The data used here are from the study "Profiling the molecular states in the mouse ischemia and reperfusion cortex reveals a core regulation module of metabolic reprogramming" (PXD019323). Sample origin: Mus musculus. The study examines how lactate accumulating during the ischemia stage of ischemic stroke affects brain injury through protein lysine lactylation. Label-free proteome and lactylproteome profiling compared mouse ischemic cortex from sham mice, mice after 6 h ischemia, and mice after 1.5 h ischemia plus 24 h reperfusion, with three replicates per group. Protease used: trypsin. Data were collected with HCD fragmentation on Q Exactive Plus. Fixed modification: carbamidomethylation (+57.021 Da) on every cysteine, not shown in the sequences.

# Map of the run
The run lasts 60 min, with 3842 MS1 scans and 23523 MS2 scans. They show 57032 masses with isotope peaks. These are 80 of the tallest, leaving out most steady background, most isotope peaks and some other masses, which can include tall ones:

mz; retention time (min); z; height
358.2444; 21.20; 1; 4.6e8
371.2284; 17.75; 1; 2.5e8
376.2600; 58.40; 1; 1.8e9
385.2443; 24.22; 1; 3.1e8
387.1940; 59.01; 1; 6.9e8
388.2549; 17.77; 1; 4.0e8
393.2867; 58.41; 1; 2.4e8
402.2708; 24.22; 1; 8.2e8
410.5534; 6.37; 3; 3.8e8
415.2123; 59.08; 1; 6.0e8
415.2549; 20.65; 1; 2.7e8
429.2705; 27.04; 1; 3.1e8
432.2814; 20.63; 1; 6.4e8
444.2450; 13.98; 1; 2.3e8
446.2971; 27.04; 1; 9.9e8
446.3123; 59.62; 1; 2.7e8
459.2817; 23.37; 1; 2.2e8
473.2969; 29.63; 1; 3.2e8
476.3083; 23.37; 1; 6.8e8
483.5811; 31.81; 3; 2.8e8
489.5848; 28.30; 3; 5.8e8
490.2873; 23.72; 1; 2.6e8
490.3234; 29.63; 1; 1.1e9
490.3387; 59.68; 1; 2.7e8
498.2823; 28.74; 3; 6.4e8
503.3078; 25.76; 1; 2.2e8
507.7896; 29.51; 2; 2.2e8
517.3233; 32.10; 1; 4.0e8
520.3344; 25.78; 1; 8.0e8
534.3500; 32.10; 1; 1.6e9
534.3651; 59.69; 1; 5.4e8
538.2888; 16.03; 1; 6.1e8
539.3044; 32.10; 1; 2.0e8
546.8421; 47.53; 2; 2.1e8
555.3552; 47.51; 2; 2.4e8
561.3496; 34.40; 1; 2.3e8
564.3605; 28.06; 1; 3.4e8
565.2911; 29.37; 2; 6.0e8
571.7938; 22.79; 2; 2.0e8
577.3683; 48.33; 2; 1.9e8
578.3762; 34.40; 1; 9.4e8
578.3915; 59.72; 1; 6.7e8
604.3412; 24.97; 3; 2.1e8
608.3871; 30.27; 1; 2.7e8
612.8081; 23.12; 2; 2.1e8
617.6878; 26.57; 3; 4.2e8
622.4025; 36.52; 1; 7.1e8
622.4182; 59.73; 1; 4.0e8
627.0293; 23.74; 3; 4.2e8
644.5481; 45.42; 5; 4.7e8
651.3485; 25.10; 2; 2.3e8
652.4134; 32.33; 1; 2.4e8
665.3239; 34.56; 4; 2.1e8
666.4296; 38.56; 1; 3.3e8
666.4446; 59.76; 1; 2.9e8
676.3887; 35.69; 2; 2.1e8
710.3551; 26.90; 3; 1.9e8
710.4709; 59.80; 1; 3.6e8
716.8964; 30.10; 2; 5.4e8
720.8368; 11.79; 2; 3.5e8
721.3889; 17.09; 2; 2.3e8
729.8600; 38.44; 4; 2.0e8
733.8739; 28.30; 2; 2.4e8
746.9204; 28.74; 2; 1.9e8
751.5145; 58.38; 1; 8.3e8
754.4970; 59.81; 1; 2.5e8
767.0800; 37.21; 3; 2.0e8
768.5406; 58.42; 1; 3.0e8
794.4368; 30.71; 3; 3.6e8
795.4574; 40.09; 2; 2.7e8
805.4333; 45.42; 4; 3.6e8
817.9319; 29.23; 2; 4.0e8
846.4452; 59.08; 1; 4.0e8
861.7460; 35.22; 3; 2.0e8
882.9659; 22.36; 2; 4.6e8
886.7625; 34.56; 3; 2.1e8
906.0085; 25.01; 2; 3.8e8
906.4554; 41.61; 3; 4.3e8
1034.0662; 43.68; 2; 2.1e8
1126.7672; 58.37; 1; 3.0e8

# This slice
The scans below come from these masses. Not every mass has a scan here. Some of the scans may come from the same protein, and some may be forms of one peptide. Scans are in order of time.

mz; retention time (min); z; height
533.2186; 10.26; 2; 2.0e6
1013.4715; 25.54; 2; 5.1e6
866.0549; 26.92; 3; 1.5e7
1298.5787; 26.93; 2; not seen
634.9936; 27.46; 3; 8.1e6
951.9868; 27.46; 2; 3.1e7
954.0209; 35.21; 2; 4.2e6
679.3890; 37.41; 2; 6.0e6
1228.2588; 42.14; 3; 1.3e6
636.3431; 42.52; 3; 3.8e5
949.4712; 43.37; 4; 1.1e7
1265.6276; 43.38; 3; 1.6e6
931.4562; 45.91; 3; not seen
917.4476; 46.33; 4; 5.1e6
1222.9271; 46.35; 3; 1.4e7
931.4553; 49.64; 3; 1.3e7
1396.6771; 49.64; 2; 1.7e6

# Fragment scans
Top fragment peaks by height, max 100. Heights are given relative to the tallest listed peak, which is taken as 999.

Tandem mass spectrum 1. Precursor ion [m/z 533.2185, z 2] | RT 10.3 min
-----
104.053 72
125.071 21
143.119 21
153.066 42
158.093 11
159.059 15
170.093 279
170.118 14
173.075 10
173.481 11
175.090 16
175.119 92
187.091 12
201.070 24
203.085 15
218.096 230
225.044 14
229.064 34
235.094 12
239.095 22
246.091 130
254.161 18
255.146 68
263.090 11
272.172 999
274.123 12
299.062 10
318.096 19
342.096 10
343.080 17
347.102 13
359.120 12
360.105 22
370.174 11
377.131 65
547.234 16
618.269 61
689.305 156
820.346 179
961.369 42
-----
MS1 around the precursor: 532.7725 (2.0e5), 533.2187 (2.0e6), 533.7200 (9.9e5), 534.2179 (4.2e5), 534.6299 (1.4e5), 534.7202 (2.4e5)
Identified fragments: 175.12 y1 | 272.17 y2 | 547.23 y4 | 618.27 y5 | 689.31 y6 | 820.35 y7 | 246.09 b2 | 377.13 b3 | 158.09 y1-NH3 | 254.16 y2-H2O | 255.15 y2-NH3 | 370.17 y3-NH3 | 229.06 b2-NH3 | 359.12 b3-H2O | 360.11 b3-NH3 | 218.10 a2 | 175.09 int(MA-CO) | 203.09 int(MA) | 235.09 int(MM-CO) | 263.09 int(MM) | 274.12 int(MAA) | 347.10 int(ACD) | 104.05 imm. M
Ranking:
- NMMAACDPR [secure]
Source protein: Tubulin beta-5 chain (Tubb5, P99024) (or a close relative)

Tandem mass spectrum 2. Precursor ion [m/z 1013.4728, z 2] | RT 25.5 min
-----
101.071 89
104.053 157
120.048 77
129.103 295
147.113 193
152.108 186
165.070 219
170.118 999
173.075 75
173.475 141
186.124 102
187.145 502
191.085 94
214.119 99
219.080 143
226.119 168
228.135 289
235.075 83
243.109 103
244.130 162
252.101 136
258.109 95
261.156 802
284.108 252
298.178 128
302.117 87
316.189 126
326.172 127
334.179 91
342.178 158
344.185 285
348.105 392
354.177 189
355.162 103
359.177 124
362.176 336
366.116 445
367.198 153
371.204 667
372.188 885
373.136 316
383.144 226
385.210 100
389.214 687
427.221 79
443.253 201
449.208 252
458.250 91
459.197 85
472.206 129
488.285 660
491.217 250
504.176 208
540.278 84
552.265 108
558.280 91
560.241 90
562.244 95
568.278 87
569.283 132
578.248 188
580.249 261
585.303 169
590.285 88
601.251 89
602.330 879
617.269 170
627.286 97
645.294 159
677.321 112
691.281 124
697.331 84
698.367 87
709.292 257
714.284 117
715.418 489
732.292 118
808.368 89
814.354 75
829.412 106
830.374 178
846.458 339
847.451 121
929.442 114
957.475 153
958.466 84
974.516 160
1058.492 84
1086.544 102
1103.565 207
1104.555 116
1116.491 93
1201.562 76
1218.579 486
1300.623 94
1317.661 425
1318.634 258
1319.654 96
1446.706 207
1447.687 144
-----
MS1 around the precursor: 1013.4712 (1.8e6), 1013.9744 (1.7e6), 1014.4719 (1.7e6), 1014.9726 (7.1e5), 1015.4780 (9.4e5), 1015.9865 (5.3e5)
Identified fragments: 147.11 y1 | 261.16 y2 | 389.21 y3 | 488.29 y4 | 602.33 y5 | 715.42 y6 | 846.46 y7 | 974.52 y8 | 1103.57 y9 | 1218.58 y10 | 1317.66 y11 | 1446.71 y12 | 235.08 b2 | 366.12 b3 | 580.25 b4 | 709.29 b5 | 808.37 b6 | 129.10 y1-H2O | 244.13 y2-NH3 | 371.20 y3-H2O | 372.19 y3-NH3 | 585.30 y5-NH3 | 829.41 y7-NH3 | 957.48 y8-NH3 | 1086.54 y9-NH3 | 1201.56 y10-NH3 | 1300.62 y11-NH3 | 302.12 b3-CH4SO | 348.11 b3-H2O | 562.24 b4-H2O | 645.29 b5-CH4SO | 691.28 b5-H2O | 1116.49 b9-CH4SO | 120.05 a1 | 186.12 int(NV-CO) | 191.09 int(SM-CO) | 214.12 int(NV) | 219.08 int(SM) | 228.14 int(LN) | 243.11 int(QN) | 258.11 int(EQ) | 316.19 int(K(hib)E-CO) | 326.17 int(K(hib)E-H2O) | 342.18 int(NVQ) | 344.19 int(K(hib)E) | 359.18 int(MLN) | 373.14 int(DEQ) | 443.25 int(K(hib)EV) | 472.21 int(VDEQ) | 504.18 int(DEQM) | 558.28 int(K(hib)EVD) | 101.07 imm. Q | 104.05 imm. M
Ranking:
- M(ox)SMK(hib)EVDEQMLNVQNK [uncertain]
- MSM(ox)K(hib)EVDEQMLNVQNK [outside chance]
Source protein: Tubulin beta-5 chain (Tubb5, P99024) (or a close relative)

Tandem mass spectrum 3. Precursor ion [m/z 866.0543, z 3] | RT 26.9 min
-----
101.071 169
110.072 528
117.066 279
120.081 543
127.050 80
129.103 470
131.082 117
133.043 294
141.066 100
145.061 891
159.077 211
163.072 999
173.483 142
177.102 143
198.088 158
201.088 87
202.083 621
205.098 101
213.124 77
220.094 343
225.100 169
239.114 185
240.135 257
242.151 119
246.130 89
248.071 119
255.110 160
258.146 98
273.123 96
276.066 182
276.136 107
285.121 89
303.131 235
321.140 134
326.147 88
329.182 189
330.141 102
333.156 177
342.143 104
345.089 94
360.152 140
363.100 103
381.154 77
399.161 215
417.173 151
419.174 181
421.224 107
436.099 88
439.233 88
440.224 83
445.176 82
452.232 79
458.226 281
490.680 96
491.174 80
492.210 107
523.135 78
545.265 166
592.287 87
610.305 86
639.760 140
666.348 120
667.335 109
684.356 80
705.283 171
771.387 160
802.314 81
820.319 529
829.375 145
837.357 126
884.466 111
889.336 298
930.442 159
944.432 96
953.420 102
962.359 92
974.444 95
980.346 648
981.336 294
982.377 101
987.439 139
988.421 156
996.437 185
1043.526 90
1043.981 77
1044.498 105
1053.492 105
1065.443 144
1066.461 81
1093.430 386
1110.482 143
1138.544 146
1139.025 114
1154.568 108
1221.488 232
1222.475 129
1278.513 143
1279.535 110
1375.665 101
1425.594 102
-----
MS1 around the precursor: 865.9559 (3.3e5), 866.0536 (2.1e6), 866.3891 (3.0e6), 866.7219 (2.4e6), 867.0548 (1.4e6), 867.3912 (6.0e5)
Identified fragments: 163.07 y2 | 220.09 y3 | 321.14 y4 | 492.21 y7 | 829.38 y10 | 930.44 y11 | 1043.53 y12 | 1375.67 y15 | 258.15 b2 | 329.18 b3 | 458.23 b4 | 545.27 b5 | 705.28 b6 | 820.32 b7 | 980.35 b8 | 490.68 b8²⁺ | 1093.43 b9 | 1221.49 b10 | 1278.51 b11 | 639.76 b11²⁺ | 1425.59 b12 | 996.44 b17²⁺ | 145.06 y2-H2O | 202.08 y3-H2O | 303.13 y4-H2O | 360.15 y5-H2O | 417.17 y6-H2O | 240.14 b2-H2O | 802.31 b7-H2O | 987.44 b17-H2O²⁺ | 1043.98 b18-H2O²⁺ | 1065.44 a9 | 131.08 int(GT-CO) | 141.07 int(GT-H2O) | 159.08 int(GT) | 177.10 int(GF-CO) | 201.09 int(EA) | 205.10 int(GF) | 225.10 int(HS) | 239.11 int(TH) | 242.15 int(LQ) | 248.07 int(SC) | 273.12 int(GGGT) | 276.07 int(CD) | 276.14 int(FQ) | 326.15 int(THS) | 333.16 int(QGF) | 345.09 int(SCD-H2O) | 363.10 int(SCD) | 436.10 int(CDC) | 439.23 int(LTHS) | 101.07 imm. Q | 110.07 imm. H | 120.08 imm. F | 133.04 imm. C(cam)
Ranking:
- KEAESCDCLQGFQLTHSLGGGTGSG [secure]
Source protein: Tubulin beta-5 chain (Tubb5, P99024) (or a close relative)

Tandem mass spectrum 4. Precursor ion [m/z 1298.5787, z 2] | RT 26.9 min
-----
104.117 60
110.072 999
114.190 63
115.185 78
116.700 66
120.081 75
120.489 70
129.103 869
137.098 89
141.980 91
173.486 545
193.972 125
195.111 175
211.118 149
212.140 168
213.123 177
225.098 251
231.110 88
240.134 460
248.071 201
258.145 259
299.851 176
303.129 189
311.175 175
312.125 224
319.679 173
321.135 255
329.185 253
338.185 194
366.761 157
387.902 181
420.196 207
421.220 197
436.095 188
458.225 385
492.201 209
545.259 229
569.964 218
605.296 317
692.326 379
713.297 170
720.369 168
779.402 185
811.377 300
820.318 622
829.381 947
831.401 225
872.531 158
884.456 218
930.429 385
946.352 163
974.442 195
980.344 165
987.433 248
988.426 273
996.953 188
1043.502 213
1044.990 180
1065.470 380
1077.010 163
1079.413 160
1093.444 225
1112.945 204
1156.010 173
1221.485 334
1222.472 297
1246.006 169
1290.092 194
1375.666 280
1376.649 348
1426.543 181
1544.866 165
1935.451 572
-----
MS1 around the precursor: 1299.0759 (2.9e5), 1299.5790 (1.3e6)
The same neutral mass as scan 3, at another charge and at about the same time. Shared peaks include scan 3's b9, b10, y4, y7, y10, y11, y12 and y15.
Identified fragments: 321.14 y4 | 492.20 y7 | 605.30 y8 | 692.33 y9 | 829.38 y10 | 930.43 y11 | 1043.50 y12 | 1375.67 y15 | 258.15 b2 | 329.19 b3 | 458.23 b4 | 545.26 b5 | 820.32 b7 | 980.34 b8 | 1093.44 b9 | 1221.49 b10 | 713.30 b12²⁺ | 303.13 y4-H2O | 811.38 y10-H2O | 240.13 b2-H2O | 311.18 b3-H2O | 987.43 b17-H2O²⁺ | 225.10 int(HS) | 248.07 int(SC) | 338.19 int(HSL) | 436.10 int(CDC) | 110.07 imm. H | 120.08 imm. F
Ranking:
- KEAESCDCLQGFQLTHSLGGGTGSG [secure]
Source protein: Tubulin beta-5 chain (Tubb5, P99024) (or a close relative)

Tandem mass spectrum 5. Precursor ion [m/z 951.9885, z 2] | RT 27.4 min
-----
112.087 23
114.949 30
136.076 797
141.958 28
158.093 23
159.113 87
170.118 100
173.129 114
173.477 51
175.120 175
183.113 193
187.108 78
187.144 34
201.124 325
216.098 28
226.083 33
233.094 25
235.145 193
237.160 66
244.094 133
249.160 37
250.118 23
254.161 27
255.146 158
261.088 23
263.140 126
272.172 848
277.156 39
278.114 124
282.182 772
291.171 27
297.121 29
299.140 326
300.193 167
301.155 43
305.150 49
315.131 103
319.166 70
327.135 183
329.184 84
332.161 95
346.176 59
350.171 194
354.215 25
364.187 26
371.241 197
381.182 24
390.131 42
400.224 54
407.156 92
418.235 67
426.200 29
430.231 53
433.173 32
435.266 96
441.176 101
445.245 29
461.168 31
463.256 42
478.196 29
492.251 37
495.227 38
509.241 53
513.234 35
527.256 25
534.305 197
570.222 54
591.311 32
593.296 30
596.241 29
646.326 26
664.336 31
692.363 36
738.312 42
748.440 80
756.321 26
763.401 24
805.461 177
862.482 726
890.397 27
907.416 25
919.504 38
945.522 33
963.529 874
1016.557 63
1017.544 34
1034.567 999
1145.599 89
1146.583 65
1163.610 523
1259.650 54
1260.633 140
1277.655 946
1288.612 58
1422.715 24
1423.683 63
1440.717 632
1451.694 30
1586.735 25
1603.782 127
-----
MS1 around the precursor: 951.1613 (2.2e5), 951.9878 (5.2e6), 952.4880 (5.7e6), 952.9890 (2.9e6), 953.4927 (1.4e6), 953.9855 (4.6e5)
Identified fragments: 175.12 y1 | 272.17 y2 | 371.24 y3 | 534.31 y4 | 748.44 y5 | 805.46 y6 | 862.48 y7 | 963.53 y8 | 1034.57 y9 | 1163.61 y10 | 1277.66 y11 | 1440.72 y12 | 1603.78 y13 | 201.12 b2 | 300.19 b3 | 463.26 b4 | 158.09 y1-NH3 | 254.16 y2-H2O | 255.15 y2-NH3 | 354.22 y3-NH3 | 945.52 y8-H2O | 1016.56 y9-H2O | 1017.54 y9-NH3 | 1145.60 y10-H2O | 1146.58 y10-NH3 | 1259.65 y11-H2O | 1260.63 y11-NH3 | 1422.72 y12-H2O | 1423.68 y12-NH3 | 183.11 b2-H2O | 282.18 b3-H2O | 445.25 b4-H2O | 173.13 a2 | 159.11 int(SV-CO) | 187.11 int(SV) | 216.10 int(TGG) | 226.08 int(NE-H2O) | 235.15 int(VY-CO) | 244.09 int(NE) | 250.12 int(YN-CO) | 263.14 int(VY) | 278.11 int(YN) | 297.12 int(NEA-H2O) | 299.14 int(YY-CO) | 315.13 int(NEA) | 327.14 int(YY) | 329.18 int(GGK(hib)) | 332.16 int(SVY-H2O) | 350.17 int(SVY) | 407.16 int(YNE) | 430.23 int(TGGK(hib)) | 441.18 int(YYN) | 478.20 int(YNEA) | 513.23 int(SVYY) | 570.22 int(YYNE) | 112.09 imm. R-NH3 | 136.08 imm. Y
Ranking:
- ISVYYNEATGGK(hib)YVPR [probable]
Source protein: Tubulin beta-5 chain (Tubb5, P99024)

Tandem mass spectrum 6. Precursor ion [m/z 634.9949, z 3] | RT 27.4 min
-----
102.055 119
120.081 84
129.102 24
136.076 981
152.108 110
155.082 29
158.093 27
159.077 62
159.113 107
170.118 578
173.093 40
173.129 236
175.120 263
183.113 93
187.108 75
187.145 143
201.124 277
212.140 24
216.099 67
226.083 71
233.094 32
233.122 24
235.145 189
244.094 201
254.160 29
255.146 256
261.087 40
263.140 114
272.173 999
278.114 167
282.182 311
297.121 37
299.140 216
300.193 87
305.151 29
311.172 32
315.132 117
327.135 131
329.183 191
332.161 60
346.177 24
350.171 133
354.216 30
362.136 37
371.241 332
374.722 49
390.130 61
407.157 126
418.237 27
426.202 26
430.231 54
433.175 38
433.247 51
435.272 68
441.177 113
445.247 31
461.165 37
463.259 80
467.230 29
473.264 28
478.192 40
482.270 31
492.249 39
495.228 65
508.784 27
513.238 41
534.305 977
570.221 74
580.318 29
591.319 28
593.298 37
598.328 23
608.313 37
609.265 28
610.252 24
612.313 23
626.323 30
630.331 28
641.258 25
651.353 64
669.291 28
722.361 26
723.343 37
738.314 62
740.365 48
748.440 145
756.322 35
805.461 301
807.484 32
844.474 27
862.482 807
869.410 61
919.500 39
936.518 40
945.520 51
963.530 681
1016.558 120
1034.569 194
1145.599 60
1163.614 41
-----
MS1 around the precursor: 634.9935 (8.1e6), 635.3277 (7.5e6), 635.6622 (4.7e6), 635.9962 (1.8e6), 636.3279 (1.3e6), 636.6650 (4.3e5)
Same neutral mass as scan 5, at another charge and at about the same time. The peaks in common include scan 5's y3, y4, y5, y6, y7, y8, y9 and y10.
Identified fragments: 175.12 y1 | 272.17 y2 | 371.24 y3 | 534.31 y4 | 748.44 y5 | 374.72 y5²⁺ | 805.46 y6 | 862.48 y7 | 963.53 y8 | 482.27 y8²⁺ | 1034.57 y9 | 1163.61 y10 | 201.12 b2 | 300.19 b3 | 463.26 b4 | 626.32 b5 | 740.37 b6 | 869.41 b7 | 158.09 y1-NH3 | 255.15 y2-NH3 | 354.22 y3-NH3 | 945.52 y8-H2O | 473.26 y8-H2O²⁺ | 1016.56 y9-H2O | 508.78 y9-H2O²⁺ | 1145.60 y10-H2O | 630.33 y11-H2O²⁺ | 183.11 b2-H2O | 282.18 b3-H2O | 445.25 b4-H2O | 608.31 b5-H2O | 722.36 b6-H2O | 723.34 b6-NH3 | 173.13 a2 | 598.33 a5 | 155.08 int(AT-H2O) | 159.08 int(TG) | 159.11 int(SV-CO) | 173.09 int(AT) | 187.11 int(SV) | 216.10 int(TGG) | 226.08 int(NE-H2O) | 235.15 int(VY-CO) | 244.09 int(NE) | 263.14 int(VY) | 278.11 int(YN) | 297.12 int(NEA-H2O) | 299.14 int(YY-CO) | 315.13 int(NEA) | 327.14 int(YY) | 329.18 int(GGK(hib)) | 332.16 int(SVY-H2O) | 350.17 int(SVY) | 407.16 int(YNE) | 426.20 int(VYY) | 430.23 int(TGGK(hib)) | 441.18 int(YYN) | 478.19 int(YNEA) | 492.25 int(GGK(hib)Y) | 513.24 int(SVYY) | 570.22 int(YYNE) | 102.06 imm. E | 136.08 imm. Y
Ranking:
- ISVYYNEATGGK(hib)YVPR [probable]
Source protein: Tubulin beta-5 chain (Tubb5, P99024)

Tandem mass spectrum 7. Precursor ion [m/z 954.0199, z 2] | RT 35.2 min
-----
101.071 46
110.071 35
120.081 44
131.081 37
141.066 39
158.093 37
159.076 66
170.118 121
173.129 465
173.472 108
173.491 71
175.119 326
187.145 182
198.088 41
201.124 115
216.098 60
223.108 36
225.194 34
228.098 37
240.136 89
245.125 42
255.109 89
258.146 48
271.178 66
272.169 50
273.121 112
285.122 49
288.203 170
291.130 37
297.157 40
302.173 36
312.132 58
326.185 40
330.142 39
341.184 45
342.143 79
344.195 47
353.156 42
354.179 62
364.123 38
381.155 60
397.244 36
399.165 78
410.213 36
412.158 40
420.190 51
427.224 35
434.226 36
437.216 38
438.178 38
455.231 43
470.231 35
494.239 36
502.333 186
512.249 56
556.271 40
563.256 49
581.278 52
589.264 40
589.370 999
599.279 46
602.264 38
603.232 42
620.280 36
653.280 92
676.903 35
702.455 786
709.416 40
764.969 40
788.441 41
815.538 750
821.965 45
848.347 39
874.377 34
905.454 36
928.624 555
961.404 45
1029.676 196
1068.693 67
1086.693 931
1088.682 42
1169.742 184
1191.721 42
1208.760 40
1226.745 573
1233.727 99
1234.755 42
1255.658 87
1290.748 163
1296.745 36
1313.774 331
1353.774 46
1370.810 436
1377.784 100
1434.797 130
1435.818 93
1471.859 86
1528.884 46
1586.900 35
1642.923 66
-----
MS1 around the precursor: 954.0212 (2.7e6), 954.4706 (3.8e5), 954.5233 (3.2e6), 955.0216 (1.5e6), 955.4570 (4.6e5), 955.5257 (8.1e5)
Identified fragments: 175.12 y1 | 288.20 y2 | 502.33 y3 | 589.37 y4 | 702.46 y5 | 815.54 y6 | 928.62 y7 | 1029.68 y8 | 1086.69 y9 | 1233.73 y10 | 1290.75 y11 | 1377.78 y12 | 1434.80 y13 | 201.12 b2 | 258.15 b3 | 158.09 y1-NH3 | 271.18 y2-NH3 | 1068.69 y9-H2O | 1226.75 y11-CH4SO | 1370.81 y13-CH4SO | 1471.86 y14-CH4SO | 1528.88 y15-CH4SO | 1642.92 y17-CH4SO | 240.14 b3-H2O | 297.16 b4-H2O | 354.18 b5-H2O | 455.23 b6-H2O | 512.25 b7-H2O | 599.28 b8-H2O | 961.40 b12-H2O | 173.13 a2 | 131.08 int(GT-CO) | 141.07 int(GT-H2O) | 159.08 int(GT) | 198.09 int(GGT-H2O) | 216.10 int(GGT) | 273.12 int(GGGT) | 302.17 int(SK(hib))
Ranking:
- SLGGGTGSGM(ox)GTLLISK(hib)IR [probable]
Source protein: Tubulin beta-5 chain (Tubb5, P99024) (or a close relative)

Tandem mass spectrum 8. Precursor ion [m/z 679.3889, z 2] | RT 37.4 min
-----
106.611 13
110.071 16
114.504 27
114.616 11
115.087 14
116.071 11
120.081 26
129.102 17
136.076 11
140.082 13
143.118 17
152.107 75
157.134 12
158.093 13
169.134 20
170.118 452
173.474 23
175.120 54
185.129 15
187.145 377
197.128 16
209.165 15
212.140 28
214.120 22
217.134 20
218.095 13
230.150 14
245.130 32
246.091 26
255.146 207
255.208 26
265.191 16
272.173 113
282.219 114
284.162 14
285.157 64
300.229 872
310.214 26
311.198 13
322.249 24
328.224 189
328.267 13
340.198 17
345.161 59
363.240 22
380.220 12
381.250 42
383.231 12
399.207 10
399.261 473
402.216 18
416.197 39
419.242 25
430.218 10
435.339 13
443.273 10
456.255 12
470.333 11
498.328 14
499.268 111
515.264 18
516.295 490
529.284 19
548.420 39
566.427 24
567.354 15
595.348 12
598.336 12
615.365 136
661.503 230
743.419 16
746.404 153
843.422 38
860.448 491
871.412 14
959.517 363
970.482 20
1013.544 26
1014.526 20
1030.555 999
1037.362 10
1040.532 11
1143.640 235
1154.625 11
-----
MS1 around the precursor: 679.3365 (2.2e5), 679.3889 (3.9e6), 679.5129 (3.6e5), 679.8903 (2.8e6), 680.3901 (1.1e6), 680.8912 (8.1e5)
Identified fragments: 175.12 y1 | 272.17 y2 | 419.24 y3 | 516.30 y4 | 615.37 y5 | 746.40 y6 | 860.45 y7 | 959.52 y8 | 1030.56 y9 | 1143.64 y10 | 328.22 b2 | 399.26 b3 | 498.33 b4 | 743.42 b6 | 158.09 y1-NH3 | 255.15 y2-NH3 | 402.22 y3-NH3 | 499.27 y4-NH3 | 598.34 y5-NH3 | 843.42 y7-NH3 | 310.21 b2-H2O | 311.20 b2-NH3 | 381.25 b3-H2O | 595.35 b5-NH3 | 187.15 a1 | 300.23 a2 | 470.33 a4 | 157.13 int(LA-CO) | 169.13 int(VP-CO) | 185.13 int(LA) | 197.13 int(VP) | 214.12 int(VN) | 217.13 int(PF-CO) | 218.10 int(NM-CO) | 245.13 int(PF) | 246.09 int(NM) | 285.16 int(AVN) | 345.16 int(VNM) | 416.20 int(AVNM) | 120.08 imm. F
Ranking:
- K(hib)LAVNMVPFPR [probable]
Source protein: Tubulin beta-5 chain (Tubb5, P99024) (or a close relative)

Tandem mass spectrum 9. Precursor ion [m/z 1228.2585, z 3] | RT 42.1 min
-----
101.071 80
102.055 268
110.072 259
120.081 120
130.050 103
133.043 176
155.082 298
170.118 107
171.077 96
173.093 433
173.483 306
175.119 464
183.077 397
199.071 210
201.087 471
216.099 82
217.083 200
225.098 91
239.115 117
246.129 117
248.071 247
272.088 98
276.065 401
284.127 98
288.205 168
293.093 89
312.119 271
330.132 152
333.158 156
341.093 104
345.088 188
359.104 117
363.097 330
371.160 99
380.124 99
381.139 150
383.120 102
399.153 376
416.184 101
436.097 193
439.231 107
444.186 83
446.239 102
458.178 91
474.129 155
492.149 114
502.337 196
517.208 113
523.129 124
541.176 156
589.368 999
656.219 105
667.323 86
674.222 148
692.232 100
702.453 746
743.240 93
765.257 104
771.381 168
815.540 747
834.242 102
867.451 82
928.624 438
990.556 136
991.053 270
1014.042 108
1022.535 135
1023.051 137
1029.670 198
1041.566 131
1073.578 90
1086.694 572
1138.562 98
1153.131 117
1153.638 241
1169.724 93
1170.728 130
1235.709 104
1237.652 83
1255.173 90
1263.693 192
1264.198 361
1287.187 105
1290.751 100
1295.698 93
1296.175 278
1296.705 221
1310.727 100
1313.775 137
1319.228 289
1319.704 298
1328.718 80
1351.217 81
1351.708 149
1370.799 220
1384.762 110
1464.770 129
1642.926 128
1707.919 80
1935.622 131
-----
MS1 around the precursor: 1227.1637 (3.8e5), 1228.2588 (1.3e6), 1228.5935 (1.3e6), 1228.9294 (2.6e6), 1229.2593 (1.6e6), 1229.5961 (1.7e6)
Identified fragments: 175.12 y1 | 288.21 y2 | 502.34 y3 | 589.37 y4 | 702.45 y5 | 815.54 y6 | 928.62 y7 | 1029.67 y8 | 1086.69 y9 | 1290.75 y11 | 1295.70 y25²⁺ | 201.09 b2 | 330.13 b3 | 692.23 b6 | 1169.72 y10-CH4SO | 1370.80 y13-CH4SO | 1642.93 y17-CH4SO | 1014.04 y20-NH3²⁺ | 1263.69 y25-CH4SO²⁺ | 1287.19 y25-NH3²⁺ | 1351.22 y26-NH3²⁺ | 183.08 b2-H2O | 312.12 b3-H2O | 399.15 b4-H2O | 834.24 b7-H2O | 102.06 a1 | 173.09 a2 | 199.07 int(ES-H2O) | 216.10 int(GGT) | 217.08 int(ES) | 225.10 int(HS) | 239.12 int(TH) | 248.07 int(SC) | 276.07 int(CD) | 333.16 int(QGF) | 345.09 int(SCD-H2O) | 363.10 int(SCD) | 436.10 int(CDC) | 439.23 int(LTHS) | 446.24 int(LQGF) | 517.21 int(DCLQ) | 523.13 int(SCDC) | 101.07 imm. Q | 110.07 imm. H | 120.08 imm. F | 133.04 imm. C(cam) | 1170.73 y10-CH4SO+i | 1264.20 y25-CH4SO²⁺+i | 1351.71 y26-NH3²⁺+i
Ranking:
- EAESCDCLQGFQLTHSLGGGTGSGM(ox)GTLLISK(hib)IR [uncertain]
Source protein: Tubulin beta-5 chain (Tubb5, P99024) (or a close relative), if the peptide is right

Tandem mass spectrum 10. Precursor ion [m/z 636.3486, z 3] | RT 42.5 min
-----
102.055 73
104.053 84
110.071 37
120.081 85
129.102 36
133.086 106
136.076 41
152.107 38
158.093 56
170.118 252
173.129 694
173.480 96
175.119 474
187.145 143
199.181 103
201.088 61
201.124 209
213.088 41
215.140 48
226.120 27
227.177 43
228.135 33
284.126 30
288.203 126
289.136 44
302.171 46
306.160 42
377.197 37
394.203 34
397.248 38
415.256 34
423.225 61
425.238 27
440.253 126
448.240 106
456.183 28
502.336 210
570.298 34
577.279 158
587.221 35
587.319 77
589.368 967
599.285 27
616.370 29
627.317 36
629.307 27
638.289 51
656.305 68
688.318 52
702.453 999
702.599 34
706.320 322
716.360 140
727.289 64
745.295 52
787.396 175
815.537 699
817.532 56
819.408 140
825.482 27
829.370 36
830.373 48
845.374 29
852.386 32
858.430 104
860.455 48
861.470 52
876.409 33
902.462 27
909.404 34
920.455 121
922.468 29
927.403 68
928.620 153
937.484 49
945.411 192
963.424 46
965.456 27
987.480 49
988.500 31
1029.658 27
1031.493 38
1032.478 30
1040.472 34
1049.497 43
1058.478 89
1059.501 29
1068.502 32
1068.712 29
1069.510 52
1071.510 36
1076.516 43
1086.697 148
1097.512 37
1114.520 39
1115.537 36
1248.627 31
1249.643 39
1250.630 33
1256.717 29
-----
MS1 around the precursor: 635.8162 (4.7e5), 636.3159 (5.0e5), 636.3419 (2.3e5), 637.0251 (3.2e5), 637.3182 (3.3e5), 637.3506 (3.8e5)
The same neutral mass as scan 7, at another charge, but 7 min later. Recurring here: that scan's y1, y2, y3, y4, y5, y6, y7 and y9.
Identified fragments: 175.12 y1 | 288.20 y2 | 502.34 y3 | 589.37 y4 | 702.45 y5 | 815.54 y6 | 928.62 y7 | 1086.70 y9 | 201.12 b2 | 158.09 y1-NH3 | 599.29 b8-H2O | 656.31 b9-H2O | 173.13 a2 | 187.15 int(TL-CO) | 199.18 int(LL-CO) | 215.14 int(TL) | 227.18 int(LL) | 228.14 int(LGG) | 302.17 int(SK(hib)) | 397.25 int(ISK(hib)-H2O) | 415.26 int(ISK(hib)) | 104.05 imm. M
Ranking:
- SLGGGTGSGM(ox)GTLLISK(hib)IR [probable]
Source protein: Tubulin beta-5 chain (Tubb5, P99024) (or a close relative)

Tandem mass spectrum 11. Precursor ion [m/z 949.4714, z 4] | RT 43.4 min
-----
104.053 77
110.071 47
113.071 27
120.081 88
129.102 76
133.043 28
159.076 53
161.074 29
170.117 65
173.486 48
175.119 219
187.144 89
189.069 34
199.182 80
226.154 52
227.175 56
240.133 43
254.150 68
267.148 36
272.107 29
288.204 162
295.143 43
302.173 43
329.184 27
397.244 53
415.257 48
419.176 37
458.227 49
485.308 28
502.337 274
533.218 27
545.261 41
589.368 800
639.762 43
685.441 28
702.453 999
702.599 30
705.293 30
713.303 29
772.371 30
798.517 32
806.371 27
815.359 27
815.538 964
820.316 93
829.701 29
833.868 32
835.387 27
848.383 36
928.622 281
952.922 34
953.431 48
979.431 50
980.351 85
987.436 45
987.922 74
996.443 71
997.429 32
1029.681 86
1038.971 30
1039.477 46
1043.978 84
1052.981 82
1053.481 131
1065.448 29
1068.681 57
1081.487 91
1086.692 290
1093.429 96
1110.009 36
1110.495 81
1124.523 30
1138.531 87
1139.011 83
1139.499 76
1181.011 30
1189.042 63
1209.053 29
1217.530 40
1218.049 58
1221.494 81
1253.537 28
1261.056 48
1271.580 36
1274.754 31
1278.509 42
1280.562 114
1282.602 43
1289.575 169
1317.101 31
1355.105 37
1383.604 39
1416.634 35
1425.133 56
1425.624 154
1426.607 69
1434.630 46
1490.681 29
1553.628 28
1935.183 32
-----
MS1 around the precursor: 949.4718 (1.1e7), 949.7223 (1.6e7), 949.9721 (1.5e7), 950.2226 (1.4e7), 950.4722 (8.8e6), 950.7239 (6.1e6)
Against scan 4, this peptide measures about 1198.71 Da heavier. Recurring here: scan 4's b3, b4, b5, b7, b8, b9, b10 and b12²⁺.
Identified fragments: 175.12 y1 | 288.20 y2 | 502.34 y3 | 589.37 y4 | 702.45 y5 | 815.54 y6 | 928.62 y7 | 1029.68 y8 | 1086.69 y9 | 1274.75 y11 | 329.18 b3 | 458.23 b4 | 545.26 b5 | 705.29 b6 | 820.32 b7 | 980.35 b8 | 1093.43 b9 | 1221.49 b10 | 1278.51 b11 | 639.76 b11²⁺ | 713.30 b12²⁺ | 1553.63 b13 | 833.87 b14²⁺ | 952.92 b16²⁺ | 996.44 b17²⁺ | 1052.98 b18²⁺ | 1081.49 b19²⁺ | 1110.01 b20²⁺ | 1189.04 b22²⁺ | 1261.06 b24²⁺ | 1289.58 b25²⁺ | 1355.11 b26²⁺ | 1383.60 b27²⁺ | 1490.68 b29²⁺ | 485.31 y3-NH3 | 798.52 y6-NH3 | 1068.68 y9-H2O | 240.13 b2-H2O | 987.44 b17-H2O²⁺ | 987.92 b17-NH3²⁺ | 1043.98 b18-H2O²⁺ | 1280.56 b25-H2O²⁺ | 1425.13 b28-H2O²⁺ | 1425.62 b28-NH3²⁺ | 159.08 int(GT) | 161.07 int(GM-CO) | 189.07 int(GM) | 199.18 int(LL-CO) | 227.18 int(LL) | 302.17 int(SK(hib)) | 397.24 int(ISK(hib)-H2O) | 415.26 int(ISK(hib)) | 104.05 imm. M | 110.07 imm. H | 120.08 imm. F | 133.04 imm. C(cam) | 953.43 b16²⁺+i | 1053.48 b18²⁺+i
Ranking:
- KEAESCDCLQGFQLTHSLGGGTGSGMGTLLISK(hib)IR [probable]
Source protein: Tubulin beta-5 chain (Tubb5, P99024) (or a close relative)

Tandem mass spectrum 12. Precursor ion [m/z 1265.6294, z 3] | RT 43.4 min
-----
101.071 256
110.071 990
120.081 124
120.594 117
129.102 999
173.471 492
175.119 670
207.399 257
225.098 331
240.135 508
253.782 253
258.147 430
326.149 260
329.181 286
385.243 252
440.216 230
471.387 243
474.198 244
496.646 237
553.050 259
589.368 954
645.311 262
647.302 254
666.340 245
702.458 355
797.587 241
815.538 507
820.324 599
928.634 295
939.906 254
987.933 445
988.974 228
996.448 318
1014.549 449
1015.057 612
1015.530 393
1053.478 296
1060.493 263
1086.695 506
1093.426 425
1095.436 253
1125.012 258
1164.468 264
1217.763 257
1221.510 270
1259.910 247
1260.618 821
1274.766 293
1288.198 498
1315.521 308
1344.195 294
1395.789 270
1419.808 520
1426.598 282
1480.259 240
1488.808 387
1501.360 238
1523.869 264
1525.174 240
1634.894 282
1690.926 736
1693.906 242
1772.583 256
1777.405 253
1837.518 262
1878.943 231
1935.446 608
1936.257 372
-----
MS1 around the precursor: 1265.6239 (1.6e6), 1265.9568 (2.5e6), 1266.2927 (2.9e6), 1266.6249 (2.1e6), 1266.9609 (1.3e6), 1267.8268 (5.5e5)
Identified fragments: 175.12 y1 | 589.37 y4 | 702.46 y5 | 815.54 y6 | 928.63 y7 | 1086.70 y9 | 1274.77 y11 | 1690.93 y17 | 1014.55 y20²⁺ | 258.15 b2 | 329.18 b3 | 820.32 b7 | 1093.43 b9 | 1221.51 b10 | 996.45 b17²⁺ | 240.14 b2-H2O | 440.22 b4-H2O | 987.93 b17-NH3²⁺ | 326.15 int(THS) | 101.07 imm. Q | 110.07 imm. H | 120.08 imm. F | 1015.06 y20²⁺+i
Ranking:
- KEAESCDCLQGFQLTHSLGGGTGSGMGTLLISK(hib)IR [uncertain]
Source protein: Tubulin beta-5 chain (Tubb5, P99024) (or a close relative), if the peptide is right

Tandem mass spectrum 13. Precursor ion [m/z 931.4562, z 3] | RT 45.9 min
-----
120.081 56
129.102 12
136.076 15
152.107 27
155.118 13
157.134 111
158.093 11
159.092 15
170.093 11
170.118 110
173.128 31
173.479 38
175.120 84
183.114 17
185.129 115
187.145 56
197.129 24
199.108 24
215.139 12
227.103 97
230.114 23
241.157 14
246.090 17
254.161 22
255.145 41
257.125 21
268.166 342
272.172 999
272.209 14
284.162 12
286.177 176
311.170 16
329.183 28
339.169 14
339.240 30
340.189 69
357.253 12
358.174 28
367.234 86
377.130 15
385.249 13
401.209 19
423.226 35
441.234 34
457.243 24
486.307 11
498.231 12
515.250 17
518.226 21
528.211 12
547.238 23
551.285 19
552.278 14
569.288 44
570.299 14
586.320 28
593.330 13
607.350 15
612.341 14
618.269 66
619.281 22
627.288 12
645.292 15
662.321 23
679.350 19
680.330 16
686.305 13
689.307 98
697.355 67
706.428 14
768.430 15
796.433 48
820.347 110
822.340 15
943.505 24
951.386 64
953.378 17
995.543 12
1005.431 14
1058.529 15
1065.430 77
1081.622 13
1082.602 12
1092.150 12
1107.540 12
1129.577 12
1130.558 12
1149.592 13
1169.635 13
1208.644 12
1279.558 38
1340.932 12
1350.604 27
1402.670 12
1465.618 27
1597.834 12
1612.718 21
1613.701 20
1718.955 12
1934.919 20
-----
Against scan 1, the neutral mass is about 1726.92 Da heavier. Shared peaks include that scan's y1, y2, y5, y6 and y7.
Identified fragments: 175.12 y1 | 272.17 y2 | 618.27 y5 | 689.31 y6 | 820.35 y7 | 951.39 y8 | 1065.43 y9 | 1279.56 y10 | 1350.60 y11 | 1465.62 y12 | 185.13 b2 | 286.18 b3 | 385.25 b4 | 158.09 y1-NH3 | 254.16 y2-H2O | 255.15 y2-NH3 | 268.17 b3-H2O | 367.23 b4-H2O | 593.33 b6-H2O | 157.13 a2 | 357.25 a4 | 187.15 int(LT-CO) | 197.13 int(VP) | 199.11 int(PE-CO) | 215.14 int(LT) | 227.10 int(PE) | 230.11 int(TQ) | 246.09 int(NM) | 257.13 int(QQ) | 329.18 int(K(hib)N) | 340.19 int(PEL) | 358.17 int(TQQ) | 377.13 int(NMM) | 441.23 int(PELT) | 457.24 int(TQQV) | 515.25 int(DAK(hib)N) | 697.36 int(PELTQQ) | 120.08 imm. F
Ranking:
- ALTVPELTQQVFDAK(hib)NMMAACDPR [probable]
Source protein: Tubulin beta-5 chain (Tubb5, P99024)

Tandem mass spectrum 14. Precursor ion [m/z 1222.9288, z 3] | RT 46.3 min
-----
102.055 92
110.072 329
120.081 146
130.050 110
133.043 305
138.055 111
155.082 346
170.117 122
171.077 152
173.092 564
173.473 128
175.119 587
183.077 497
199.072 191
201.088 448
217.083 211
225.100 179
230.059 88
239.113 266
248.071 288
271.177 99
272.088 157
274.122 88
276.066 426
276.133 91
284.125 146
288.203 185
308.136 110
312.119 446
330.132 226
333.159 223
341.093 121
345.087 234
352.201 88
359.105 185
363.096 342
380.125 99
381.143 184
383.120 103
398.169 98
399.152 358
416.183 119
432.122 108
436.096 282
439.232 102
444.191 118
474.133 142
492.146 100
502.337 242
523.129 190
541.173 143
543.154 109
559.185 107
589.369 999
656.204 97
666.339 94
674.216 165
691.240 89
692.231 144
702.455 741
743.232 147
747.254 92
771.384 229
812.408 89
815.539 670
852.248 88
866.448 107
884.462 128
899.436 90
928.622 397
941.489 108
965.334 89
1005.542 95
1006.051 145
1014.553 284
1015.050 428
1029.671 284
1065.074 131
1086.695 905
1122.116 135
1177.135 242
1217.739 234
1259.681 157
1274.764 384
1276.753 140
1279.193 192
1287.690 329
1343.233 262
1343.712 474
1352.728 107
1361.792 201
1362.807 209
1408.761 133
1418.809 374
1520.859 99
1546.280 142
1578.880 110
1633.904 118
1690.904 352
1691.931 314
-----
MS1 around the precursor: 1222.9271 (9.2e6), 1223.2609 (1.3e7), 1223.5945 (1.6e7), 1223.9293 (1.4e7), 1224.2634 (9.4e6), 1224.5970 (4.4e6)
Compared with scan 11, the neutral mass is about 128.09 Da lighter. The peaks in common include that scan's y3, y4, y5, y6, y7, y8, y9 and y11. Shifted by that mass: scan 11's b3 to 201.09 (b2 here), b4 to 330.13 (b3 here), b7 to 692.23 (b6 here), b8 to 852.25 (b7 here), b9 to 965.33 (b8 here).
Identified fragments: 175.12 y1 | 288.20 y2 | 502.34 y3 | 589.37 y4 | 702.46 y5 | 815.54 y6 | 928.62 y7 | 1029.67 y8 | 1086.70 y9 | 1217.74 y10 | 1274.76 y11 | 1361.79 y12 | 1418.81 y13 | 1633.90 y16 | 1690.90 y17 | 1014.55 y20²⁺ | 1065.07 y21²⁺ | 1287.69 y25²⁺ | 201.09 b2 | 330.13 b3 | 692.23 b6 | 852.25 b7 | 965.33 b8 | 271.18 y2-NH3 | 1005.54 y20-H2O²⁺ | 1006.05 y20-NH3²⁺ | 1177.14 y23-NH3²⁺ | 1279.19 y25-NH3²⁺ | 183.08 b2-H2O | 312.12 b3-H2O | 399.15 b4-H2O | 559.19 b5-H2O | 674.22 b6-H2O | 102.06 a1 | 173.09 a2 | 199.07 int(ES-H2O) | 217.08 int(ES) | 225.10 int(HS) | 230.06 int(SC-H2O) | 239.11 int(TH) | 248.07 int(SC) | 274.12 int(CL) | 276.07 int(CD) | 276.13 int(FQ) | 333.16 int(QGF) | 345.09 int(SCD-H2O) | 352.20 int(LTH) | 363.10 int(SCD) | 436.10 int(CDC) | 439.23 int(LTHS) | 523.13 int(SCDC) | 110.07 imm. H | 120.08 imm. F | 133.04 imm. C(cam) | 1015.05 y20²⁺+i
Ranking:
- EAESCDCLQGFQLTHSLGGGTGSGMGTLLISK(hib)IR [probable]
Source protein: Tubulin beta-5 chain (Tubb5, P99024) (or a close relative)

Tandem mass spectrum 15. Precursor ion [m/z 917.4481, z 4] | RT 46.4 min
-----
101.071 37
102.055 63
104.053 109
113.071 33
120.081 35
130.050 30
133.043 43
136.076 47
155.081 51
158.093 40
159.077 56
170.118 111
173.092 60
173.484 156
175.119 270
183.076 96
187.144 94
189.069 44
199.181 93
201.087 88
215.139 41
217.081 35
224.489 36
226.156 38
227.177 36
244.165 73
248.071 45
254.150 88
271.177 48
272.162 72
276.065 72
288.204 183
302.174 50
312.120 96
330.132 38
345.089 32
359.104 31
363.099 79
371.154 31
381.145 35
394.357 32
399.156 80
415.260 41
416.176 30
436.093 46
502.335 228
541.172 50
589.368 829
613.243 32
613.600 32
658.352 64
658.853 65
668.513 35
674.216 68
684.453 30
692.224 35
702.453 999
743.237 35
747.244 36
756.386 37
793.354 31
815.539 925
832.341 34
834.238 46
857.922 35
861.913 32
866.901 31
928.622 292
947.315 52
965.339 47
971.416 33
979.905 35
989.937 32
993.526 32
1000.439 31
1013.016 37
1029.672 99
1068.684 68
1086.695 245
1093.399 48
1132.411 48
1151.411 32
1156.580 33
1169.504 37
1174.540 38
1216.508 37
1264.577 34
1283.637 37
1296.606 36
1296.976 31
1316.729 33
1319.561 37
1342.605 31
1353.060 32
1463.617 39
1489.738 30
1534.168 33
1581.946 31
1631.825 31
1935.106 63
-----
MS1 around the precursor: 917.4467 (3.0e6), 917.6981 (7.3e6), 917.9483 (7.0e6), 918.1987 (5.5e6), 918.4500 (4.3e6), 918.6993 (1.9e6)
Identified fragments: 175.12 y1 | 288.20 y2 | 502.34 y3 | 589.37 y4 | 702.45 y5 | 815.54 y6 | 928.62 y7 | 1029.67 y8 | 1086.70 y9 | 201.09 b2 | 330.13 b3 | 692.22 b6 | 965.34 b8 | 1093.40 b9 | 1319.56 b26²⁺ | 158.09 y1-NH3 | 271.18 y2-NH3 | 684.45 y5-H2O | 1068.68 y9-H2O | 183.08 b2-H2O | 312.12 b3-H2O | 399.16 b4-H2O | 674.22 b6-H2O | 834.24 b7-H2O | 947.32 b8-H2O | 1132.41 b10-H2O | 1216.51 b24-H2O²⁺ | 102.06 a1 | 173.09 a2 | 159.08 int(GT) | 187.14 int(LT-CO) | 189.07 int(GM) | 199.18 int(LL-CO) | 215.14 int(LT) | 217.08 int(ES) | 227.18 int(LL) | 248.07 int(SC) | 254.15 int(GTL-H2O) | 272.16 int(GTL) | 276.07 int(CD) | 302.17 int(SK(hib)) | 345.09 int(SCD-H2O) | 363.10 int(SCD) | 415.26 int(ISK(hib)) | 101.07 imm. Q | 104.05 imm. M | 120.08 imm. F | 133.04 imm. C(cam)
Ranking:
- EAESCDCLQGFQLTHSLGGGTGSGMGTLLISK(hib)IR [uncertain]
Source protein: Tubulin beta-5 chain (Tubb5, P99024) (or a close relative), if the peptide is right

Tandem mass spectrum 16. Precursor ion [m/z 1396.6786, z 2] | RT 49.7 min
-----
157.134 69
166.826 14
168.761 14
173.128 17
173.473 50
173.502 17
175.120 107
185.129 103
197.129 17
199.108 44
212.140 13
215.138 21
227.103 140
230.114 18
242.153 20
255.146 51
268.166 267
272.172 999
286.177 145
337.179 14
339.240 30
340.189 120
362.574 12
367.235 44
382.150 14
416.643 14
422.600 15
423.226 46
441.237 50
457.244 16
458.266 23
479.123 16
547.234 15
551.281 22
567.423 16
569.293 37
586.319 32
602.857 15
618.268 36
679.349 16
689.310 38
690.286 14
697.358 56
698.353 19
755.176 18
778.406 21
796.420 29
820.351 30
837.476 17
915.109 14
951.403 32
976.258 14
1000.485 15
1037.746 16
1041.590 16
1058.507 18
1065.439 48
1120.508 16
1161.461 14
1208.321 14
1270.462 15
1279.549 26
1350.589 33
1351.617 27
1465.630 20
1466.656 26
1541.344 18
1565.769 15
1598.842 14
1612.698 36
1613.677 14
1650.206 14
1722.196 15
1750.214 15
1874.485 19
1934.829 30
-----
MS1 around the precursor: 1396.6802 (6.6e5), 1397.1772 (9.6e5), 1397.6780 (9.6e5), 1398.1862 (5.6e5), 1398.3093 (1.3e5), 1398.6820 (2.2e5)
Same neutral mass as scan 13, in a different charge state, but 4 min later. The peaks in common include scan 13's y5, y6, y7, y8, y9, y10, y11 and y12.
Identified fragments: 175.12 y1 | 272.17 y2 | 547.23 y4 | 618.27 y5 | 689.31 y6 | 820.35 y7 | 951.40 y8 | 1065.44 y9 | 1279.55 y10 | 1350.59 y11 | 1465.63 y12 | 1612.70 y13 | 185.13 b2 | 286.18 b3 | 255.15 y2-NH3 | 268.17 b3-H2O | 367.24 b4-H2O | 157.13 a2 | 197.13 int(VP) | 199.11 int(PE-CO) | 215.14 int(LT) | 227.10 int(PE) | 230.11 int(TQ) | 340.19 int(PEL) | 441.24 int(PELT) | 457.24 int(TQQV) | 569.29 int(PELTQ) | 697.36 int(PELTQQ)
Ranking:
- ALTVPELTQQVFDAK(hib)NMMAACDPR [probable]
Source protein: Tubulin beta-5 chain (Tubb5, P99024)

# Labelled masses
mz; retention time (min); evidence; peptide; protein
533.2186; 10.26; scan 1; NMMAACDPR; Tubb5 (or a close relative)
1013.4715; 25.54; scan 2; M(ox)SMK(hib)EVDEQMLNVQNK (site uncertain); Tubb5 (or a close relative)
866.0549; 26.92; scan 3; KEAESCDCLQGFQLTHSLGGGTGSG; Tubb5 (or a close relative)
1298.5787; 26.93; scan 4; KEAESCDCLQGFQLTHSLGGGTGSG; Tubb5 (or a close relative)
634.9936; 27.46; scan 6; ISVYYNEATGGK(hib)YVPR; Tubb5
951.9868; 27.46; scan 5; ISVYYNEATGGK(hib)YVPR; Tubb5
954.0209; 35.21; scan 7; SLGGGTGSGM(ox)GTLLISK(hib)IR; Tubb5 (or a close relative)
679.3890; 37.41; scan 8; K(hib)LAVNMVPFPR; Tubb5 (or a close relative)
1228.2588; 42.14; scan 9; EAESCDCLQGFQLTHSLGGGTGSGM(ox)GTLLISK(hib)IR (only a guess); Tubb5 (or a close relative), if the peptide is right
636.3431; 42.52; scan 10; SLGGGTGSGM(ox)GTLLISK(hib)IR; Tubb5 (or a close relative)
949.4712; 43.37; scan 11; KEAESCDCLQGFQLTHSLGGGTGSGMGTLLISK(hib)IR; Tubb5 (or a close relative)
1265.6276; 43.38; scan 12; KEAESCDCLQGFQLTHSLGGGTGSGMGTLLISK(hib)IR (only a guess); Tubb5 (or a close relative), if the peptide is right
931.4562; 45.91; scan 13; ALTVPELTQQVFDAK(hib)NMMAACDPR; Tubb5
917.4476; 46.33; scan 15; EAESCDCLQGFQLTHSLGGGTGSGMGTLLISK(hib)IR (only a guess); Tubb5 (or a close relative), if the peptide is right
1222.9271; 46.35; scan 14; EAESCDCLQGFQLTHSLGGGTGSGMGTLLISK(hib)IR; Tubb5 (or a close relative)
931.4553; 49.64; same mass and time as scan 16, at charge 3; ALTVPELTQQVFDAK(hib)NMMAACDPR; Tubb5
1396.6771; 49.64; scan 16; ALTVPELTQQVFDAK(hib)NMMAACDPR; Tubb5

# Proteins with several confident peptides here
- Scans 1, 2, 3, 4, 5, 6, 7, 8, 10, 11, 13, 14 and 16: 9 peptides of Tubulin beta-5 chain (Tubb5, P99024). These scans cover residues 47-62, 122-156, 252-262, 283-306 and 321-336 of its 444 residues. 7 of the peptides could also come from a close relative. Scans 9, 12 and 15 may belong here too.